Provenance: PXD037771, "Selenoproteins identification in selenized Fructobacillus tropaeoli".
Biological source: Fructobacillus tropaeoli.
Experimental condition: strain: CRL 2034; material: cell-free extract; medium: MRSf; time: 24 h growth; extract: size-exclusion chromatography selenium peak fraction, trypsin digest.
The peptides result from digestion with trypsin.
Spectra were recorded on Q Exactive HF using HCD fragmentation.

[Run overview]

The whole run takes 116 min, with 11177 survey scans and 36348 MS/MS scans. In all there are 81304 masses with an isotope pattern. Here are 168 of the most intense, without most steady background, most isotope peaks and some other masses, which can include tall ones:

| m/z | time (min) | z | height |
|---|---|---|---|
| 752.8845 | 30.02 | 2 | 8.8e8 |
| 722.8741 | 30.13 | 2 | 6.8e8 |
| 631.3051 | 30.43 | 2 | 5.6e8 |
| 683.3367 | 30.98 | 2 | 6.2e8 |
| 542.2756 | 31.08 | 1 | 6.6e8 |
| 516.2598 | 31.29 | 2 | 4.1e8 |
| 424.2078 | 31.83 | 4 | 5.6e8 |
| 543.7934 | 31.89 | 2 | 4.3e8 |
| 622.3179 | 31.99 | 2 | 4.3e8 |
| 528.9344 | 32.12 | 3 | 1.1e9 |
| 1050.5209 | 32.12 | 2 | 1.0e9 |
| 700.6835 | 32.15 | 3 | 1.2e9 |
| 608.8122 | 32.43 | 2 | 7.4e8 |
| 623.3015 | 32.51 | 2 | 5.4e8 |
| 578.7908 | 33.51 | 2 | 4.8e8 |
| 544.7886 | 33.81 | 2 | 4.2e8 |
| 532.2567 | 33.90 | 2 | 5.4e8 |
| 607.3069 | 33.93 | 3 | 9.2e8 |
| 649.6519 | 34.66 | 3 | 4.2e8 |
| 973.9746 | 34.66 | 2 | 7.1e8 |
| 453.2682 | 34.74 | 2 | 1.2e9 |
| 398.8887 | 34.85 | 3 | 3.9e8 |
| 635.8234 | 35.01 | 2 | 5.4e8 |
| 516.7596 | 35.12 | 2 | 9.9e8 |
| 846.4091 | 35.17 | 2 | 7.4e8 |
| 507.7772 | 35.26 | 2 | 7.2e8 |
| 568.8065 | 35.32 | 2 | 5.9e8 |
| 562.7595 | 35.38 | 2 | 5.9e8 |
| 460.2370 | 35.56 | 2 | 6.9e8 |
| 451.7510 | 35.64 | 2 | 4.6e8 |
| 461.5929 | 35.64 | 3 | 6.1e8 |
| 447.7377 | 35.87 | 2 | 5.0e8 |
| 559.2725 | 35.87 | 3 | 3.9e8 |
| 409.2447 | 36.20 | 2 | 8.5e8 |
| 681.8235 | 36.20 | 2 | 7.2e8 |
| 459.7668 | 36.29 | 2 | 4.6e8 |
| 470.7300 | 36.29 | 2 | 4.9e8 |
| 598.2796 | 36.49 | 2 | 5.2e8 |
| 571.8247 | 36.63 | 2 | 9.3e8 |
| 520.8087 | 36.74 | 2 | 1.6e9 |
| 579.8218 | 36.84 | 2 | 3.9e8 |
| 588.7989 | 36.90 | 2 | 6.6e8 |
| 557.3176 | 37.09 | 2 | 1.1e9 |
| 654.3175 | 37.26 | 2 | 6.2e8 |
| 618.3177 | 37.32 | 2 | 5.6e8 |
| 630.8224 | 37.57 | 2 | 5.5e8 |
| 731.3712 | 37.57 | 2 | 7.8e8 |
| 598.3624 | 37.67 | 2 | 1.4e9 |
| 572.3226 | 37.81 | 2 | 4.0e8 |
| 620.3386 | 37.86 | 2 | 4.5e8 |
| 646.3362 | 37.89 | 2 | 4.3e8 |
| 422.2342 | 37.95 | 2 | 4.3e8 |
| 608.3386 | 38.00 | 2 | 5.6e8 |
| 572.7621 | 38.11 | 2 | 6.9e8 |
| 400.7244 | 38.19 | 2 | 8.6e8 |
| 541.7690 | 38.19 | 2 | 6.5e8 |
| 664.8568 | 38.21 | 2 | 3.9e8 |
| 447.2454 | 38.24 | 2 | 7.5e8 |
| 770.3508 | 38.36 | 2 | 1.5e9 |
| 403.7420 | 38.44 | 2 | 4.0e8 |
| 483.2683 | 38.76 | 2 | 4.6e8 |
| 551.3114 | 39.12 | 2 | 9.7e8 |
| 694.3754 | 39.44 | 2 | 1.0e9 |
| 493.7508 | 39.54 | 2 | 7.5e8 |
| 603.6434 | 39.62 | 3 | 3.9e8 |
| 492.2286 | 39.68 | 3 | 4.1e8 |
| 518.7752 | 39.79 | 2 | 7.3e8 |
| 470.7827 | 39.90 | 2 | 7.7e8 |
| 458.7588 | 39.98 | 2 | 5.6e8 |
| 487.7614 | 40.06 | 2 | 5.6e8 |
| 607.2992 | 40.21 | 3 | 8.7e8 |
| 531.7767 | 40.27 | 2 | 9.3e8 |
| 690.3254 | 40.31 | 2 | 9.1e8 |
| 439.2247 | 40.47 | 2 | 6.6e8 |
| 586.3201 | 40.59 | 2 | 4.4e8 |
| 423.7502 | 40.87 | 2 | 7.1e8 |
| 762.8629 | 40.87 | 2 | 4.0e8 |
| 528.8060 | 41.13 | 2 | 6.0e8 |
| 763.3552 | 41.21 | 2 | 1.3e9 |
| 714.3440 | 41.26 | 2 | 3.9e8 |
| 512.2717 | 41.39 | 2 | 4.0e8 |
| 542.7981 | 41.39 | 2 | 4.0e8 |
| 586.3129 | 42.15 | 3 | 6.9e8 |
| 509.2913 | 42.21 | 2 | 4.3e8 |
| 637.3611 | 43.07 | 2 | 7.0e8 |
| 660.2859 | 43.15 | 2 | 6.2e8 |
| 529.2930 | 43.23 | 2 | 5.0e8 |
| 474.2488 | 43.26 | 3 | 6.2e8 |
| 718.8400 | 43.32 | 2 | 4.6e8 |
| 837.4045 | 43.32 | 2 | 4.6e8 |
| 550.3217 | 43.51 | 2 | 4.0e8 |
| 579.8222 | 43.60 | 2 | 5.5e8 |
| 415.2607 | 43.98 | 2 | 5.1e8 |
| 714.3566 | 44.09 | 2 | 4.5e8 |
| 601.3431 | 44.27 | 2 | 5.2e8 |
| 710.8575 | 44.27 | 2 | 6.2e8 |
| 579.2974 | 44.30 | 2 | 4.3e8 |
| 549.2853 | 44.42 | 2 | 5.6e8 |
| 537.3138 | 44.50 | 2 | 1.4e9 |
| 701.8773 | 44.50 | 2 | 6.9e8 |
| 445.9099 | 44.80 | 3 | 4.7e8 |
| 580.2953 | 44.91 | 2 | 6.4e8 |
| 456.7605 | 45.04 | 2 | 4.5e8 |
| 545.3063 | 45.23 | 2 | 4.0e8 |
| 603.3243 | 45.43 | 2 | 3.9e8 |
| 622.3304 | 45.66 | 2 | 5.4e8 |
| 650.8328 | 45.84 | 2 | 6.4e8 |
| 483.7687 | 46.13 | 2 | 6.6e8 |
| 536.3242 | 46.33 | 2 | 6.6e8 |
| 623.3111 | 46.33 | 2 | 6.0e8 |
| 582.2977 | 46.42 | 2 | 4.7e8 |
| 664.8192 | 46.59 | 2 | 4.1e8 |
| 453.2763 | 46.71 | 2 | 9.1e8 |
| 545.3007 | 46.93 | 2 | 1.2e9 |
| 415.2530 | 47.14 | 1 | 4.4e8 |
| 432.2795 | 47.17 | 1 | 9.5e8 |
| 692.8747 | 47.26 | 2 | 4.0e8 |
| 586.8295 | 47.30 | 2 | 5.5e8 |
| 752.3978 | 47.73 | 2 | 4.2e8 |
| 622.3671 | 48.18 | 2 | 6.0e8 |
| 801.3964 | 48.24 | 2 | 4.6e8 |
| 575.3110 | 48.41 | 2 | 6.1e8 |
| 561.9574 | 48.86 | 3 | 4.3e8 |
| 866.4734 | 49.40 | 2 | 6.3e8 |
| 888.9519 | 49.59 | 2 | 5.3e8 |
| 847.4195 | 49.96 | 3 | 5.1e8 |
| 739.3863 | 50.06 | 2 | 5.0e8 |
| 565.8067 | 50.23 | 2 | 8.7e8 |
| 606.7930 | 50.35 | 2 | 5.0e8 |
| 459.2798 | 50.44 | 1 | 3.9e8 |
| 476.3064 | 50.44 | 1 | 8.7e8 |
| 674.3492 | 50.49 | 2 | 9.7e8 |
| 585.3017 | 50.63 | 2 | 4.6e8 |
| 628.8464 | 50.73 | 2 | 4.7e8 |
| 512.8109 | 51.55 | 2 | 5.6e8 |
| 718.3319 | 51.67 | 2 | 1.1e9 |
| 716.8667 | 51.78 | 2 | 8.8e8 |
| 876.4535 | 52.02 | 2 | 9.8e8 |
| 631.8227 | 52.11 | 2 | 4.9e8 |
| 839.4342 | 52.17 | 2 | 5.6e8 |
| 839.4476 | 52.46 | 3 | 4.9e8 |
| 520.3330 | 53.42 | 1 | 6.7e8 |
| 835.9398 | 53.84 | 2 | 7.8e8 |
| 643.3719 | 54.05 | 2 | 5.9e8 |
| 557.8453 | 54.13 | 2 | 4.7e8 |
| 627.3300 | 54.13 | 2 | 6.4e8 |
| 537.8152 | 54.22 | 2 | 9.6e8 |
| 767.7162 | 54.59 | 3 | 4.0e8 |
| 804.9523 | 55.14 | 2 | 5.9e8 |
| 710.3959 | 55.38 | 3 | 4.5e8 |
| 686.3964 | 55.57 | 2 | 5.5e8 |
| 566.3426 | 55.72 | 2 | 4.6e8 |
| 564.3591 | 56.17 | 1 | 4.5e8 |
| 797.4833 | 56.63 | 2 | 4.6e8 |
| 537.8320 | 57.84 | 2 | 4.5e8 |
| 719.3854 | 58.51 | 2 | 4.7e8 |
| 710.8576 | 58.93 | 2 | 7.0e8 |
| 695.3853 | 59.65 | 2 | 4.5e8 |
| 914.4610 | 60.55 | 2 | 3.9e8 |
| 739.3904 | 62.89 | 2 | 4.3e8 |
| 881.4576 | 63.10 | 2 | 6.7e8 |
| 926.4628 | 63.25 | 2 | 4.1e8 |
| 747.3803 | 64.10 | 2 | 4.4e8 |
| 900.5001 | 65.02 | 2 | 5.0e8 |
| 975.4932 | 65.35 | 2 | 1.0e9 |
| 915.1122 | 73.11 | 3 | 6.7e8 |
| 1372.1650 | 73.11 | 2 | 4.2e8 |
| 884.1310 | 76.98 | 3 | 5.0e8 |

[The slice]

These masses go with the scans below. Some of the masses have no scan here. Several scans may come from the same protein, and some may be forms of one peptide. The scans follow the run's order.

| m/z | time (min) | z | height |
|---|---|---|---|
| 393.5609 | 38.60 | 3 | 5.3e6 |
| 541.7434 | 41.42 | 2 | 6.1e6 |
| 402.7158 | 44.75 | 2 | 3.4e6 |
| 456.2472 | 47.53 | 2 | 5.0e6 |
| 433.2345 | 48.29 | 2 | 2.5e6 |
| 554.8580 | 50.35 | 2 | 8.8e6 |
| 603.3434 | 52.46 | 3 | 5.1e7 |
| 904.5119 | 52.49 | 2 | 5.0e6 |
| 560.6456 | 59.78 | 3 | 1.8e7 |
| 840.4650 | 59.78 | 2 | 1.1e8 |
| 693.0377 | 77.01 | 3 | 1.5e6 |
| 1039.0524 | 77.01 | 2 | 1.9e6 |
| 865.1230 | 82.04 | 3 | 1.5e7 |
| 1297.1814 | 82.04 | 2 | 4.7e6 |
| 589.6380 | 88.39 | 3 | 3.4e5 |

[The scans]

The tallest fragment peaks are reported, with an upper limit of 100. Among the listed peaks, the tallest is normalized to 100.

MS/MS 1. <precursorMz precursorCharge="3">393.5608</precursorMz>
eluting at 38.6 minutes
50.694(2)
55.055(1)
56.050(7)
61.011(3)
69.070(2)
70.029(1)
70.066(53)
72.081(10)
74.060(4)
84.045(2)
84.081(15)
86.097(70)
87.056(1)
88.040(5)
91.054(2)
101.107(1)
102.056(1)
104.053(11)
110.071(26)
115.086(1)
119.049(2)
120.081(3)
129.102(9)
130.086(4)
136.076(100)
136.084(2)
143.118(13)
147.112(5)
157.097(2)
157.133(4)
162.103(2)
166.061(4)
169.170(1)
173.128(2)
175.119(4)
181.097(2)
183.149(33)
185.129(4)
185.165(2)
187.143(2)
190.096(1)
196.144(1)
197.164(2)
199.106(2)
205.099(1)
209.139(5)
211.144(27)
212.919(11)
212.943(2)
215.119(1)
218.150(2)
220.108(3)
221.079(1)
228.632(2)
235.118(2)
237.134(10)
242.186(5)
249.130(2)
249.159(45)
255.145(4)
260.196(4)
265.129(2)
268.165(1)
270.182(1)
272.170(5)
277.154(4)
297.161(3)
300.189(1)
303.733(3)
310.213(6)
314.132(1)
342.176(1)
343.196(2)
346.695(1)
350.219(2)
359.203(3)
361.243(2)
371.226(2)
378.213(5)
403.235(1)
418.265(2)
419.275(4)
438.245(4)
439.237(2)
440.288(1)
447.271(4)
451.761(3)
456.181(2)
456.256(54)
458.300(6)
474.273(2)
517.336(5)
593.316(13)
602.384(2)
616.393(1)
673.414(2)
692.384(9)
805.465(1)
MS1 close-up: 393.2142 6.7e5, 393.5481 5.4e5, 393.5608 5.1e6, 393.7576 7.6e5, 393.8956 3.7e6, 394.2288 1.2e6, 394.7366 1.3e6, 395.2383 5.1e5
Best hit: YLPIVHPSPR
How sure: 99%
Interpreted peaks: 175.119 = y1, 272.170 = y2, 359.203 = y3, 456.256 = y4, 228.632 = y4^2, 593.316 = y5, 297.161 = y5^2, 692.384 = y6, 346.695 = y6^2, 805.465 = y7, 403.235 = y7^2, 451.761 = y8^2, 277.154 = b2, 255.145 = y2-NH3, 342.176 = y3-NH3, 438.245 = y4-H2O, 249.159 = a2, 183.149 = int(LP-CO), 209.139 = int(VH-CO), 211.144 = int(LP), 235.118 = int(HP), 237.134 = int(VH), 310.213 = int(PIV), 350.219 = int(IVH), 447.271 = int(PIVH), 70.066 = immonium P, 72.081 = immonium V, 86.097 = immonium L/I, 110.071 = immonium H, 136.076 = immonium Y

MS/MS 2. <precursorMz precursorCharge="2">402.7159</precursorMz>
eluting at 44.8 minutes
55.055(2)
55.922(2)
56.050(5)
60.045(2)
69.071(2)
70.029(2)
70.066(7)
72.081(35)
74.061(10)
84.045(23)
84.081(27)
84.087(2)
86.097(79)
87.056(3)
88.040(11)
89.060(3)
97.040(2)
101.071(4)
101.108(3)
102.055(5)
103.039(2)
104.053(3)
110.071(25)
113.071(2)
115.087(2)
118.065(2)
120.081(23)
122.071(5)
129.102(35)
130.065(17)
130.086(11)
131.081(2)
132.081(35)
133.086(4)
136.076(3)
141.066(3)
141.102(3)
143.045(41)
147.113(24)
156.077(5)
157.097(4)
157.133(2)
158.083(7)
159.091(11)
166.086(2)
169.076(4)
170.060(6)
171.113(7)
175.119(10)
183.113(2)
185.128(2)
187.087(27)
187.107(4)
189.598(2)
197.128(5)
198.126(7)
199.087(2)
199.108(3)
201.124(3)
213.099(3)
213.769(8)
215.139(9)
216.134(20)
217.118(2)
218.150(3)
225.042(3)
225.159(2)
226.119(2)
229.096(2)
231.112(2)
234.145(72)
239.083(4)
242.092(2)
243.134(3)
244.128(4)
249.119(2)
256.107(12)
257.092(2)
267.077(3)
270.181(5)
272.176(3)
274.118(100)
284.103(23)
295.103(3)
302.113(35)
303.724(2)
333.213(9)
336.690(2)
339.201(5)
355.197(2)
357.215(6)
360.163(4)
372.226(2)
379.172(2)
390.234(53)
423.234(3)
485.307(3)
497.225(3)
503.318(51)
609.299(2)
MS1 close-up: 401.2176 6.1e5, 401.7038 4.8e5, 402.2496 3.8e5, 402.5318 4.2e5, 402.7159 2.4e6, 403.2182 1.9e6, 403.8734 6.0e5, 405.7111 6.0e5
Best hit: DWLGVSK
How sure: 99%
Interpreted peaks: 147.113 = y1, 234.145 = y2, 333.213 = y3, 390.234 = y4, 503.318 = y5, 302.113 = b2, 129.102 = y1-H2O, 130.086 = y1-NH3, 216.134 = y2-H2O, 217.118 = y2-NH3, 372.226 = y4-H2O, 187.107 = y4-NH3^2, 485.307 = y5-H2O, 336.690 = y6-NH3^2, 284.103 = b2-H2O, 88.040 = a1, 274.118 = a2, 157.097 = int(GV), 171.113 = int(LG), 226.119 = int(GVS-H2O), 244.128 = int(GVS), 270.181 = int(LGV), 357.215 = int(LGVS), 60.045 = immonium S, 72.081 = immonium V, 84.081 = immonium K-NH3, 86.097 = immonium L/I, 101.108 = immonium K, 159.091 = immonium W

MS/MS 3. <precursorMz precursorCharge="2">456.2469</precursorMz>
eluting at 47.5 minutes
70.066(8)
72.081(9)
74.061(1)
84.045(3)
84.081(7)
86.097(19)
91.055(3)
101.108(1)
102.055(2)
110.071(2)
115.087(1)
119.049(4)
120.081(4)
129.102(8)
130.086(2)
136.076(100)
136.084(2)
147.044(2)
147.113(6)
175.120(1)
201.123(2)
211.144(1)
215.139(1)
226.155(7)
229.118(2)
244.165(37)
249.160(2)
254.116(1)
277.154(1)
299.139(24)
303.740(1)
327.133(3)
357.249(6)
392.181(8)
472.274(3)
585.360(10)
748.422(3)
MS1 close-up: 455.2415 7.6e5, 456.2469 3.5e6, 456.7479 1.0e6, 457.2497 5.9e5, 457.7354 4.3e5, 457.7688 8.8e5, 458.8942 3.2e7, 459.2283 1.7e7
Best hit: YYLDLPK
How sure: 99%
Interpreted peaks: 147.113 = y1, 244.165 = y2, 357.249 = y3, 472.274 = y4, 585.360 = y5, 748.422 = y6, 327.133 = b2, 129.102 = y1-H2O, 130.086 = y1-NH3, 226.155 = y2-H2O, 299.139 = a2, 201.123 = int(LD-CO), 211.144 = int(LP), 229.118 = int(LD), 249.160 = int(YL-CO), 277.154 = int(YL), 392.181 = int(YLD), 70.066 = immonium P, 84.081 = immonium K-NH3, 86.097 = immonium L/I, 101.108 = immonium K, 136.076 = immonium Y

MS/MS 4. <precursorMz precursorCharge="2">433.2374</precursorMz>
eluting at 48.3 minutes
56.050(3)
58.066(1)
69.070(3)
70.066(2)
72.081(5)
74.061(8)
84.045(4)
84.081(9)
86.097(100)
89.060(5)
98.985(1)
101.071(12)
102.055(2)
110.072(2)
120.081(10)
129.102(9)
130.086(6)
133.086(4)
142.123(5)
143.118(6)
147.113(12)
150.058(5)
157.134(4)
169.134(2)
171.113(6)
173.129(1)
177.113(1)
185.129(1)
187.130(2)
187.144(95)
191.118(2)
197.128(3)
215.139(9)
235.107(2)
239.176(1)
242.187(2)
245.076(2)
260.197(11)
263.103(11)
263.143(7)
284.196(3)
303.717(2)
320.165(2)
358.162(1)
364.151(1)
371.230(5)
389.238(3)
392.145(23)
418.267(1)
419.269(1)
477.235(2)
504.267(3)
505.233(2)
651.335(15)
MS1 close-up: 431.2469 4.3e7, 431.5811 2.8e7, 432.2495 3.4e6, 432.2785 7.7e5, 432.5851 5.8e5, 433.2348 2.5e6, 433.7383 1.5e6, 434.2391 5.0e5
Best hit: TIFDEIK
How sure: 99%
Interpreted peaks: 147.113 = y1, 260.197 = y2, 389.238 = y3, 504.267 = y4, 651.335 = y5, 215.139 = b2, 477.235 = b4, 129.102 = y1-H2O, 130.086 = y1-NH3, 242.187 = y2-H2O, 371.230 = y3-H2O, 197.128 = b2-H2O, 74.061 = a1, 187.144 = a2, 235.107 = int(FD-CO), 245.076 = int(DE), 263.103 = int(FD), 358.162 = int(DEI), 392.145 = int(FDE), 505.233 = int(IFDE), 84.045 = immonium E-H2O, 84.081 = immonium K-NH3, 86.097 = immonium L/I, 102.055 = immonium E, 120.081 = immonium F

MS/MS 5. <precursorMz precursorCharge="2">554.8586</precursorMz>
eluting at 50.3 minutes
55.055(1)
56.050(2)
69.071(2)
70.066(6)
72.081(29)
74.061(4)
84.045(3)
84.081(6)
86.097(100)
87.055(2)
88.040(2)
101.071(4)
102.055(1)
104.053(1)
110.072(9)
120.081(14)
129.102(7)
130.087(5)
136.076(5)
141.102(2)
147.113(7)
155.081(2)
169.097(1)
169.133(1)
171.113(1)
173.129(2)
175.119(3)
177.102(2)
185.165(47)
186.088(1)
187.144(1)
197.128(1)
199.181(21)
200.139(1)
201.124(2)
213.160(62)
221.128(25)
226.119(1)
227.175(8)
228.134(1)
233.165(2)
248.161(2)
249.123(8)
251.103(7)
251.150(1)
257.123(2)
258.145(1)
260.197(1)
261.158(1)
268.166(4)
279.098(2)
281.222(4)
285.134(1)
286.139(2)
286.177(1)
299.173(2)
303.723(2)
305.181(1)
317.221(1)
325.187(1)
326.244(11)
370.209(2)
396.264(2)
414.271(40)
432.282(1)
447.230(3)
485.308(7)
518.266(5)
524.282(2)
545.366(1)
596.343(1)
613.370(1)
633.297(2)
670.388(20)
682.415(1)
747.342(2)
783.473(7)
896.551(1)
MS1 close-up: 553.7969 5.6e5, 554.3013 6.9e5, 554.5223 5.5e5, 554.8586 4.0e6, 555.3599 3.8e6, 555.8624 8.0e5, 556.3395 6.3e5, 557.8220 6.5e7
Best hit: VLIIGQAPGLK
How sure: 99%
Interpreted peaks: 147.113 = y1, 260.197 = y2, 317.221 = y3, 414.271 = y4, 485.308 = y5, 613.370 = y6, 670.388 = y7, 783.473 = y8, 896.551 = y9, 213.160 = b2, 326.244 = b3, 129.102 = y1-H2O, 130.087 = y1-NH3, 396.264 = y4-H2O, 596.343 = y6-NH3, 185.165 = a2, 141.102 = int(AP-CO), 155.081 = int(PG), 169.097 = int(AP), 171.113 = int(IG), 186.088 = int(GQ), 199.181 = int(LI-CO), 226.119 = int(APG), 227.175 = int(LI), 257.123 = int(GQA), 268.166 = int(PGL), 299.173 = int(IGQ), 370.209 = int(IGQA), 70.066 = immonium P, 72.081 = immonium V, 84.045 = immonium Q-NH3, 84.081 = immonium K-NH3, 86.097 = immonium L/I, 101.071 = immonium Q

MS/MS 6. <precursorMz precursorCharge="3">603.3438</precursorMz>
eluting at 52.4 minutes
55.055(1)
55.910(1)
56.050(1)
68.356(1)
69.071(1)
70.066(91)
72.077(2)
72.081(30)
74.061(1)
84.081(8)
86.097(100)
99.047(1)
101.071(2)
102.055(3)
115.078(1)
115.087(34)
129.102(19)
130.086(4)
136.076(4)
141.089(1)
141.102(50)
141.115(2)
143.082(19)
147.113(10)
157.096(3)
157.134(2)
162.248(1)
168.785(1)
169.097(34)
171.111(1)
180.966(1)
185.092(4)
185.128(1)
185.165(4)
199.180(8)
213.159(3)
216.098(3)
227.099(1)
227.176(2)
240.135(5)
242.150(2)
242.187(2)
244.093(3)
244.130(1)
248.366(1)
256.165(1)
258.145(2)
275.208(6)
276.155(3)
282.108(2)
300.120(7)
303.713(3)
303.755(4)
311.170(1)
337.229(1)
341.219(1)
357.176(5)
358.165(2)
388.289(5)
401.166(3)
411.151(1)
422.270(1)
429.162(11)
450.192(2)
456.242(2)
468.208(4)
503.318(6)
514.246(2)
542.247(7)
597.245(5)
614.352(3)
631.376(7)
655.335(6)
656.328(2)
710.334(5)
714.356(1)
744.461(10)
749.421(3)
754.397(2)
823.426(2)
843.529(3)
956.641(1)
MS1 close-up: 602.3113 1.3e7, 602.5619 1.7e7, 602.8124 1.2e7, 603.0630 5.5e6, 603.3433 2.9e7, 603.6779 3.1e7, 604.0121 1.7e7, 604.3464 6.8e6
Best hit: AAPAPSDELLVLQDIKK
How sure: 99%
Interpreted peaks: 147.113 = y1, 74.061 = y1^2, 275.208 = y2, 388.289 = y3, 503.318 = y4, 631.376 = y5, 744.461 = y6, 843.529 = y7, 422.270 = y7^2, 749.421 = y13^2, 143.082 = b2, 240.135 = b3, 311.170 = b4, 129.102 = y1-H2O, 130.086 = y1-NH3, 614.352 = y5-NH3, 115.087 = a2, 141.102 = int(AP-CO), 157.096 = int(PS-CO), 169.097 = int(AP), 185.092 = int(PS), 185.165 = int(LV-CO), 199.180 = int(LL-CO), 213.159 = int(LV), 216.098 = int(QD-CO), 227.176 = int(LL), 242.150 = int(LQ), 242.187 = int(IK), 244.093 = int(QD), 282.108 = int(PSD-H2O), 300.120 = int(PSD), 341.219 = int(VLQ), 357.176 = int(LQD), 429.162 = int(PSDE), 456.242 = int(VLQD), 468.208 = int(PAPSD), 542.247 = int(PSDEL), 70.066 = immonium P, 72.081 = immonium V, 84.081 = immonium K-NH3, 86.097 = immonium L/I, 101.071 = immonium Q, 102.055 = immonium E

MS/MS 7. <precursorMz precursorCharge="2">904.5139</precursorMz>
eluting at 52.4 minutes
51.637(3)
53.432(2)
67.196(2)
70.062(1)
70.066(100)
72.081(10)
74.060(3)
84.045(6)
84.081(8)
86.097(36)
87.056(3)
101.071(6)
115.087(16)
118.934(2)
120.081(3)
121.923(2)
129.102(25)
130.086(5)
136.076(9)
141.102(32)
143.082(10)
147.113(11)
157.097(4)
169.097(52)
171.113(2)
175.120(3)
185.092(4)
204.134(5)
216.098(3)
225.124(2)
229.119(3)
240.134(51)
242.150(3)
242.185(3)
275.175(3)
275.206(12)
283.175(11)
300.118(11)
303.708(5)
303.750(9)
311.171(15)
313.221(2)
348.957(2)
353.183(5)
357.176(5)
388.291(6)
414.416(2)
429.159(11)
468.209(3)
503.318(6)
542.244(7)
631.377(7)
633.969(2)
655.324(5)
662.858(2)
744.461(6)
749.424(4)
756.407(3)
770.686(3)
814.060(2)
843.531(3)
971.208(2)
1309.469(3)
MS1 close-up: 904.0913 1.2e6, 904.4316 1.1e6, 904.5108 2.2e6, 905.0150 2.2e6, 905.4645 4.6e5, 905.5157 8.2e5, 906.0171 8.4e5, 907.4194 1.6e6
Same neutral mass as scan 6, in a different charge state and at about the same time. The peaks in common include that scan's y1, y2, y3, y4, y5, y6, y7 and y13^2.
Best hit: AAPAPSDELLVLQDIKK
How sure: 99%
Interpreted peaks: 147.113 = y1, 275.206 = y2, 388.291 = y3, 503.318 = y4, 631.377 = y5, 744.461 = y6, 843.531 = y7, 749.424 = y13^2, 143.082 = b2, 240.134 = b3, 311.171 = b4, 129.102 = y1-H2O, 130.086 = y1-NH3, 115.087 = a2, 283.175 = a4, 141.102 = int(AP-CO), 157.097 = int(PS-CO), 169.097 = int(AP), 185.092 = int(PS), 229.119 = int(DI), 242.150 = int(LQ), 242.185 = int(IK), 300.118 = int(PSD), 353.183 = int(PAPS), 357.176 = int(LQD), 429.159 = int(PSDE), 468.209 = int(PAPSD), 542.244 = int(PSDEL), 655.324 = int(PSDELL), 70.066 = immonium P, 72.081 = immonium V, 84.045 = immonium E-H2O, 84.081 = immonium K-NH3, 86.097 = immonium L/I, 101.071 = immonium Q

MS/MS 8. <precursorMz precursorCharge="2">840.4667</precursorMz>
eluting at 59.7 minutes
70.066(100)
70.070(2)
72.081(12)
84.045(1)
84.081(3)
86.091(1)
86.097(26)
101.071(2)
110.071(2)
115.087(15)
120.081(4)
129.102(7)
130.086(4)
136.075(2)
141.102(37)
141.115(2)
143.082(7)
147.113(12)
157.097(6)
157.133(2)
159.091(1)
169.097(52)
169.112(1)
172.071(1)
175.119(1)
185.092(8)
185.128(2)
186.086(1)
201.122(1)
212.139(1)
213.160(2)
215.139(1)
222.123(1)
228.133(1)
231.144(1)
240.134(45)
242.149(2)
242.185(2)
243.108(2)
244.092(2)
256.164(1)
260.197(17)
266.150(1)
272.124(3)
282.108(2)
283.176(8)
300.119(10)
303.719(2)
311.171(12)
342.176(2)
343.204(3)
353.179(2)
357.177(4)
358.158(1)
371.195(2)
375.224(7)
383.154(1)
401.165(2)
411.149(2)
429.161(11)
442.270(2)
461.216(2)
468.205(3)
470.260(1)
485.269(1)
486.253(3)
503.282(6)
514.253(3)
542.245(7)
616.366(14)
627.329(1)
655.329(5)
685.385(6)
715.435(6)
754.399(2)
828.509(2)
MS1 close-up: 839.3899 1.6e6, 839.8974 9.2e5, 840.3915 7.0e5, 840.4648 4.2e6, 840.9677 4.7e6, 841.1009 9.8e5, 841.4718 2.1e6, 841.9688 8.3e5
Against scan 6, this peptide measures about 128.09 Da lighter. The peaks in common include that scan's b2, b3, b4 and y1. Moved by the same mass: scan 6's y3 to 260.197 (y2 here), y4 to 375.224 (y3 here), y5 to 503.282 (y4 here), y6 to 616.366 (y5 here), y7 to 715.435 (y6 here).
Best hit: AAPAPSDELLVLQDIK
How sure: 99%
Interpreted peaks: 147.113 = y1, 260.197 = y2, 375.224 = y3, 503.282 = y4, 616.366 = y5, 715.435 = y6, 685.385 = y12^2, 143.082 = b2, 240.134 = b3, 311.171 = b4, 129.102 = y1-H2O, 130.086 = y1-NH3, 242.185 = y2-H2O, 485.269 = y4-H2O, 486.253 = y4-NH3, 222.123 = b3-H2O, 115.087 = a2, 212.139 = a3, 283.176 = a4, 141.102 = int(AP-CO), 157.097 = int(PS-CO), 169.097 = int(AP), 185.092 = int(PS), 213.160 = int(LV), 242.149 = int(LQ), 244.092 = int(QD), 266.150 = int(PAP), 282.108 = int(PSD-H2O), 300.119 = int(PSD), 353.179 = int(PAPS), 357.177 = int(LQD), 358.158 = int(DEL), 429.161 = int(PSDE), 468.205 = int(PAPSD), 470.260 = int(LQDI), 542.245 = int(PSDEL), 655.329 = int(PSDELL), 70.066 = immonium P, 72.081 = immonium V, 84.045 = immonium E-H2O, 84.081 = immonium K-NH3, 86.097 = immonium L/I, 101.071 = immonium Q

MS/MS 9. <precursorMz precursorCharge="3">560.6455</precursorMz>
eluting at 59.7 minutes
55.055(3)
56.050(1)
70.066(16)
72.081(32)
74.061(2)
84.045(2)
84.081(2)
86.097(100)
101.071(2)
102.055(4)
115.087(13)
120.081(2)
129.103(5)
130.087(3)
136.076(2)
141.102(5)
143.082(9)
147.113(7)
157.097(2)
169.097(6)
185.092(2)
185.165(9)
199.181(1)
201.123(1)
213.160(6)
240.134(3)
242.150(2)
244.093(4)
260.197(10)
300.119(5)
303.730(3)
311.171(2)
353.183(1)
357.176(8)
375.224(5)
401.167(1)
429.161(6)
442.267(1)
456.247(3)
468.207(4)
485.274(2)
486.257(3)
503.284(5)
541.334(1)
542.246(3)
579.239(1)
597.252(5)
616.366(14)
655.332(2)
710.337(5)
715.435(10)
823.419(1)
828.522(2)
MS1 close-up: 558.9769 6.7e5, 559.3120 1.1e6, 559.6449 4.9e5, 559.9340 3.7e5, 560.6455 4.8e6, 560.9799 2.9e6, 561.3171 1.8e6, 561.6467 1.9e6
The same neutral mass as scan 8, in a different charge state and at about the same time. The peaks in common include scan 8's b3, b4, y1, y2, y3, y4, y5 and y6.
Best hit: AAPAPSDELLVLQDIK
How sure: 99%
Interpreted peaks: 147.113 = y1, 74.061 = y1^2, 260.197 = y2, 375.224 = y3, 503.284 = y4, 616.366 = y5, 715.435 = y6, 828.522 = y7, 143.082 = b2, 240.134 = b3, 311.171 = b4, 129.103 = y1-H2O, 130.087 = y1-NH3, 485.274 = y4-H2O, 486.257 = y4-NH3, 115.087 = a2, 141.102 = int(AP-CO), 157.097 = int(PS-CO), 169.097 = int(AP), 185.092 = int(PS), 185.165 = int(LV-CO), 213.160 = int(LV), 242.150 = int(LQ), 244.093 = int(QD), 300.119 = int(PSD), 353.183 = int(PAPS), 357.176 = int(LQD), 429.161 = int(PSDE), 456.247 = int(VLQD), 468.207 = int(PAPSD), 542.246 = int(PSDEL), 597.252 = int(PAPSDE), 655.332 = int(PSDELL), 70.066 = immonium P, 72.081 = immonium V, 84.045 = immonium E-H2O, 84.081 = immonium K-NH3, 86.097 = immonium L/I, 101.071 = immonium Q, 102.055 = immonium E

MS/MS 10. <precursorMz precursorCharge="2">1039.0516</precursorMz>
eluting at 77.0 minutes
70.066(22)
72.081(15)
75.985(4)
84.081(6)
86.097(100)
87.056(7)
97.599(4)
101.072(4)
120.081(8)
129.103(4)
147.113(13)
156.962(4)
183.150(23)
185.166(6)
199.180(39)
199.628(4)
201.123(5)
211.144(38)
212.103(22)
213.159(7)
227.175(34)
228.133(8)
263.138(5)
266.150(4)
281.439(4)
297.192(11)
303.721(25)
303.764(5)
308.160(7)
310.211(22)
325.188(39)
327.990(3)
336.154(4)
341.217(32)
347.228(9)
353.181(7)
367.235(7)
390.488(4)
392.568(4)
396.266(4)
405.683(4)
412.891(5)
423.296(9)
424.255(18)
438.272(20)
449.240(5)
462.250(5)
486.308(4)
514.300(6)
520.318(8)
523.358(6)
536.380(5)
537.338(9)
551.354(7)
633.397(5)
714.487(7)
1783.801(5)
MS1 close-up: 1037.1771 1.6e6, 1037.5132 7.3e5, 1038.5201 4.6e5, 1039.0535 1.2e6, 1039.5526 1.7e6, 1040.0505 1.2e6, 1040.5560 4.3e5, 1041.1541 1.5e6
Best hit: LINPLVGFFTGGGNDLDSLK
How sure: 75%
Interpreted peaks: 147.113 = y1, 347.228 = y3, 227.175 = b2, 341.217 = b3, 438.272 = b4, 551.354 = b5, 129.103 = y1-H2O, 633.397 = b6-NH3, 199.180 = a2, 523.358 = a5, 183.150 = int(PL-CO), 185.166 = int(LV-CO), 201.123 = int(SL), 211.144 = int(PL), 212.103 = int(NP), 213.159 = int(LV), 228.133 = int(IN), 310.211 = int(PLV), 325.188 = int(INP), 367.235 = int(PLVG), 424.255 = int(NPLV), 514.300 = int(PLVGF), 70.066 = immonium P, 72.081 = immonium V, 84.081 = immonium K-NH3, 86.097 = immonium L/I, 87.056 = immonium N, 120.081 = immonium F

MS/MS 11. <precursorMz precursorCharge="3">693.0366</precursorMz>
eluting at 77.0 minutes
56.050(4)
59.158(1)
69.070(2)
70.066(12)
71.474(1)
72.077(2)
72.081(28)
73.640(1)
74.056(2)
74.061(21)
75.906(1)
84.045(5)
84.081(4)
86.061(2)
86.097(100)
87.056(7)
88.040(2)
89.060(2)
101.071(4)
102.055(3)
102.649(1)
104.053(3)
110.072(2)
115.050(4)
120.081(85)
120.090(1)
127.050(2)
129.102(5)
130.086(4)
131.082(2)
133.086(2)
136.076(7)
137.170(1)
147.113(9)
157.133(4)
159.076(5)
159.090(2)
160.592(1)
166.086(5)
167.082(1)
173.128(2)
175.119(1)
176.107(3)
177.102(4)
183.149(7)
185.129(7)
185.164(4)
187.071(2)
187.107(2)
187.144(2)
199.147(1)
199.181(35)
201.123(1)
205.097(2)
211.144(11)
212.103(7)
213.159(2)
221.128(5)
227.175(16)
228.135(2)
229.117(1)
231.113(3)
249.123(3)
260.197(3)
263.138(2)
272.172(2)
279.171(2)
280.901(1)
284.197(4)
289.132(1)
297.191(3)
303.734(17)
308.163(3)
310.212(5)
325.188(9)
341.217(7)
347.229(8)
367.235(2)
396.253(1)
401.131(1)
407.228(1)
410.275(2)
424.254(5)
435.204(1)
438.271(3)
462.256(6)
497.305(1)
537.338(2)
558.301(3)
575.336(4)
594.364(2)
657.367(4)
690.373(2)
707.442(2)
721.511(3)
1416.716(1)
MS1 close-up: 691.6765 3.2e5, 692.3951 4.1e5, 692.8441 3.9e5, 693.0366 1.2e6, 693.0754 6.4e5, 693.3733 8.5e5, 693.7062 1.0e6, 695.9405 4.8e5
Best hit: LINPLVGFFTGGGNDLDSLK
How sure: 99%
Interpreted peaks: 147.113 = y1, 74.061 = y1^2, 260.197 = y2, 347.229 = y3, 462.256 = y4, 575.336 = y5, 690.373 = y6, 227.175 = b2, 341.217 = b3, 438.271 = b4, 707.442 = b7, 129.102 = y1-H2O, 130.086 = y1-NH3, 279.171 = y5-H2O^2, 199.181 = a2, 410.275 = a4, 115.050 = int(GG), 131.082 = int(TG-CO), 159.076 = int(TG), 173.128 = int(SL-CO), 177.102 = int(GF-CO), 183.149 = int(PL-CO), 185.164 = int(LV-CO), 201.123 = int(SL), 205.097 = int(GF), 211.144 = int(PL), 212.103 = int(NP), 213.159 = int(LV), 221.128 = int(FT-CO), 228.135 = int(IN), 229.117 = int(DL), 231.113 = int(FT-H2O), 249.123 = int(FT), 310.212 = int(PLV), 325.188 = int(INP), 367.235 = int(PLVG), 424.254 = int(NPLV), 70.066 = immonium P, 72.081 = immonium V, 84.081 = immonium K-NH3, 86.097 = immonium L/I, 87.056 = immonium N, 88.040 = immonium D, 120.081 = immonium F

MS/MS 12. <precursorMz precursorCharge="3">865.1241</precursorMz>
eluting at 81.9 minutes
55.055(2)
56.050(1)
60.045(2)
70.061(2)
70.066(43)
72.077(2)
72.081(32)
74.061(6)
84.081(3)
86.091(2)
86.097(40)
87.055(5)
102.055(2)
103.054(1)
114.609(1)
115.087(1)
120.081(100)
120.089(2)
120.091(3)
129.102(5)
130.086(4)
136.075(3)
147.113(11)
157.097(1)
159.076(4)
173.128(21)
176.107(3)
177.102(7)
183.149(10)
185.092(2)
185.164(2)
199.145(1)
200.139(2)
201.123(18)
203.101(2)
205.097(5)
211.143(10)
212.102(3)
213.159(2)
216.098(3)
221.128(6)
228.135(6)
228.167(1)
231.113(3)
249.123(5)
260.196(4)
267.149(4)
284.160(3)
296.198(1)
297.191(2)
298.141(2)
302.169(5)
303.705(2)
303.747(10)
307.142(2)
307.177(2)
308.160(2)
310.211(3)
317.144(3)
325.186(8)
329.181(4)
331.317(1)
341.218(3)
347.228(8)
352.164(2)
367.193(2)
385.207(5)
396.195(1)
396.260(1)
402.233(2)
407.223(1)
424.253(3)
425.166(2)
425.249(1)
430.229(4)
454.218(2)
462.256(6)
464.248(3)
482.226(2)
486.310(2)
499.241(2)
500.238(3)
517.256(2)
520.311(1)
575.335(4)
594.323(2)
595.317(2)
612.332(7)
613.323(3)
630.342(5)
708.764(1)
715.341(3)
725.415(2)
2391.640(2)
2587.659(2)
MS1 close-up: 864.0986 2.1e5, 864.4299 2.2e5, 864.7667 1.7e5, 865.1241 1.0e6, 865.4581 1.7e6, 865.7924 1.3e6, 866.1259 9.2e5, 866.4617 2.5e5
Against scan 11, the neutral mass is about 516.26 Da heavier. The peaks in common include scan 11's y1, y1^2, y2, y3, y4 and y5.
Best hit: SLTTNLINPLVGFFTGGGNDLDSLK
How sure: 90%
Interpreted peaks: 147.113 = y1, 74.061 = y1^2, 260.196 = y2, 347.228 = y3, 462.256 = y4, 575.335 = y5, 201.123 = b2, 302.169 = b3, 517.256 = b5, 630.342 = b6, 129.102 = y1-H2O, 130.086 = y1-NH3, 284.160 = b3-H2O, 385.207 = b4-H2O, 499.241 = b5-H2O, 500.238 = b5-NH3, 612.332 = b6-H2O, 613.323 = b6-NH3, 725.415 = b7-H2O, 60.045 = a1, 173.128 = a2, 157.097 = int(VG), 159.076 = int(TG), 177.102 = int(GF-CO), 183.149 = int(PL-CO), 185.092 = int(TT-H2O), 185.164 = int(LV-CO), 200.139 = int(NL-CO), 203.101 = int(TT), 205.097 = int(GF), 211.143 = int(PL), 212.102 = int(NP), 213.159 = int(LV), 216.098 = int(TN), 221.128 = int(FT-CO), 228.135 = int(NL), 231.113 = int(FT-H2O), 249.123 = int(FT), 310.211 = int(PLV), 317.144 = int(TTN), 325.186 = int(INP), 329.181 = int(TNL), 341.218 = int(NLI), 352.164 = int(GFF), 424.253 = int(NPLV), 430.229 = int(LTTN), 70.066 = immonium P, 72.081 = immonium V, 84.081 = immonium K-NH3, 86.097 = immonium L/I, 87.055 = immonium N, 120.081 = immonium F

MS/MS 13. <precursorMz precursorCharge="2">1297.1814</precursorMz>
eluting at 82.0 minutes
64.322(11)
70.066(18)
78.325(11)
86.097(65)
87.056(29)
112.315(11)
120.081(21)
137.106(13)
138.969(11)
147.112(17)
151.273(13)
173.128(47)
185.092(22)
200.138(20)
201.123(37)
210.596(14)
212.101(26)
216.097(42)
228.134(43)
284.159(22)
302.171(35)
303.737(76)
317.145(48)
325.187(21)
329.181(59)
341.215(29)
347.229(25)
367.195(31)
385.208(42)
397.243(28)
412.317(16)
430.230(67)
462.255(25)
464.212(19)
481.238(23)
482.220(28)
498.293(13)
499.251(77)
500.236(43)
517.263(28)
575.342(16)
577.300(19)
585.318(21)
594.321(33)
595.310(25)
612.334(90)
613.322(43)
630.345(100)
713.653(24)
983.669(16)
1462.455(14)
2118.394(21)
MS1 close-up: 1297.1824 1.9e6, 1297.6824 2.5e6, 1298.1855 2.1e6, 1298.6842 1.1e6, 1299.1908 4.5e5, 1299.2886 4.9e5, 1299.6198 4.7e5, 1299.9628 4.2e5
Same neutral mass as scan 12, in a different charge state and at about the same time. Recurring here: that scan's b2, b3, b5, b6, y1, y3, y4 and y5.
Best hit: SLTTNLINPLVGFFTGGGNDLDSLK
How sure: 90%
Interpreted peaks: 147.112 = y1, 347.229 = y3, 462.255 = y4, 575.342 = y5, 201.123 = b2, 302.171 = b3, 517.263 = b5, 630.345 = b6, 284.159 = b3-H2O, 385.208 = b4-H2O, 499.251 = b5-H2O, 500.236 = b5-NH3, 612.334 = b6-H2O, 613.322 = b6-NH3, 173.128 = a2, 200.138 = int(NL-CO), 212.101 = int(NP), 216.097 = int(TN), 228.134 = int(NL), 317.145 = int(TTN), 325.187 = int(INP), 329.181 = int(TNL), 341.215 = int(NLI), 430.230 = int(LTTN), 70.066 = immonium P, 86.097 = immonium L/I, 87.056 = immonium N, 120.081 = immonium F

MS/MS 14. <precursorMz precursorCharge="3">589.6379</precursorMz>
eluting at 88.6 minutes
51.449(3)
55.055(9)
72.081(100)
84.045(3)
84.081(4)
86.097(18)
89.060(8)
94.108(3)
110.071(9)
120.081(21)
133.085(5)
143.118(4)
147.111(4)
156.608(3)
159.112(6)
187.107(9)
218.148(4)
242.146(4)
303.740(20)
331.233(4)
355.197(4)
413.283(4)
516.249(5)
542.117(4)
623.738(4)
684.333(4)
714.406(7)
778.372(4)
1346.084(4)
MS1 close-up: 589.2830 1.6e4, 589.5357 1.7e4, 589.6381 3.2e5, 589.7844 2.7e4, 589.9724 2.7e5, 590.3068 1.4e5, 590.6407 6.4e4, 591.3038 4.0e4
Best hit: none found

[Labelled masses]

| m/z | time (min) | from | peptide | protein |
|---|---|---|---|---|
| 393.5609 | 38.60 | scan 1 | YLPIVHPSPR | Uracil-DNA glycosylase (Udg4) (A0ABM9MLZ1) |
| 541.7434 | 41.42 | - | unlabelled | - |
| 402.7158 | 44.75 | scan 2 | DWLGVSK | Uracil-DNA glycosylase (Udg4) (A0ABM9MLZ1) |
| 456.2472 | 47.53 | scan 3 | YYLDLPK | Uracil-DNA glycosylase (Udg4) (A0ABM9MLZ1) |
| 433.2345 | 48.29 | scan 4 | TIFDEIK | Uracil-DNA glycosylase (Udg4) (A0ABM9MLZ1) |
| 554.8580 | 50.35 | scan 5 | VLIIGQAPGLK | Uracil-DNA glycosylase (Udg4) (A0ABM9MLZ1) |
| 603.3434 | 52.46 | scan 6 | AAPAPSDELLVLQDIKK | mscL2 |
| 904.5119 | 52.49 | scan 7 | AAPAPSDELLVLQDIKK | mscL2 |
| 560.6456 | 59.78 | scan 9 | AAPAPSDELLVLQDIK | mscL2 |
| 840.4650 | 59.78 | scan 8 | AAPAPSDELLVLQDIK | mscL2 |
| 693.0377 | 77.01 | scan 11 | LINPLVGFFTGGGNDLDSLK | mscL2 |
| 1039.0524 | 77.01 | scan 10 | LINPLVGFFTGGGNDLDSLK (uncertain) | mscL2, if the peptide is right |
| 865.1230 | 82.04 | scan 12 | SLTTNLINPLVGFFTGGGNDLDSLK | mscL2 |
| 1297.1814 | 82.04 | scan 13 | SLTTNLINPLVGFFTGGGNDLDSLK | mscL2 |
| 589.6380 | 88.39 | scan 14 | unlabelled | - |

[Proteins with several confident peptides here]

- Scans 1, 2, 3, 4 and 5: 5 peptides of Uracil-DNA glycosylase (Udg4) (R53137_KAKDMLNK_00107, A0ABM9MLZ1). These scans cover residues 2-8, 33-43, 61-67, 128-134 and 152-161 of its 192 residues.
- Scans 6, 7, 8, 9, 11, 12 and 13: 4 peptides of Large-conductance mechanosensitive channel (mscL2, A0A3F3H245). These scans cover residues 35-59 and 105-121 of its 151 residues. Scan 10 may belong here too.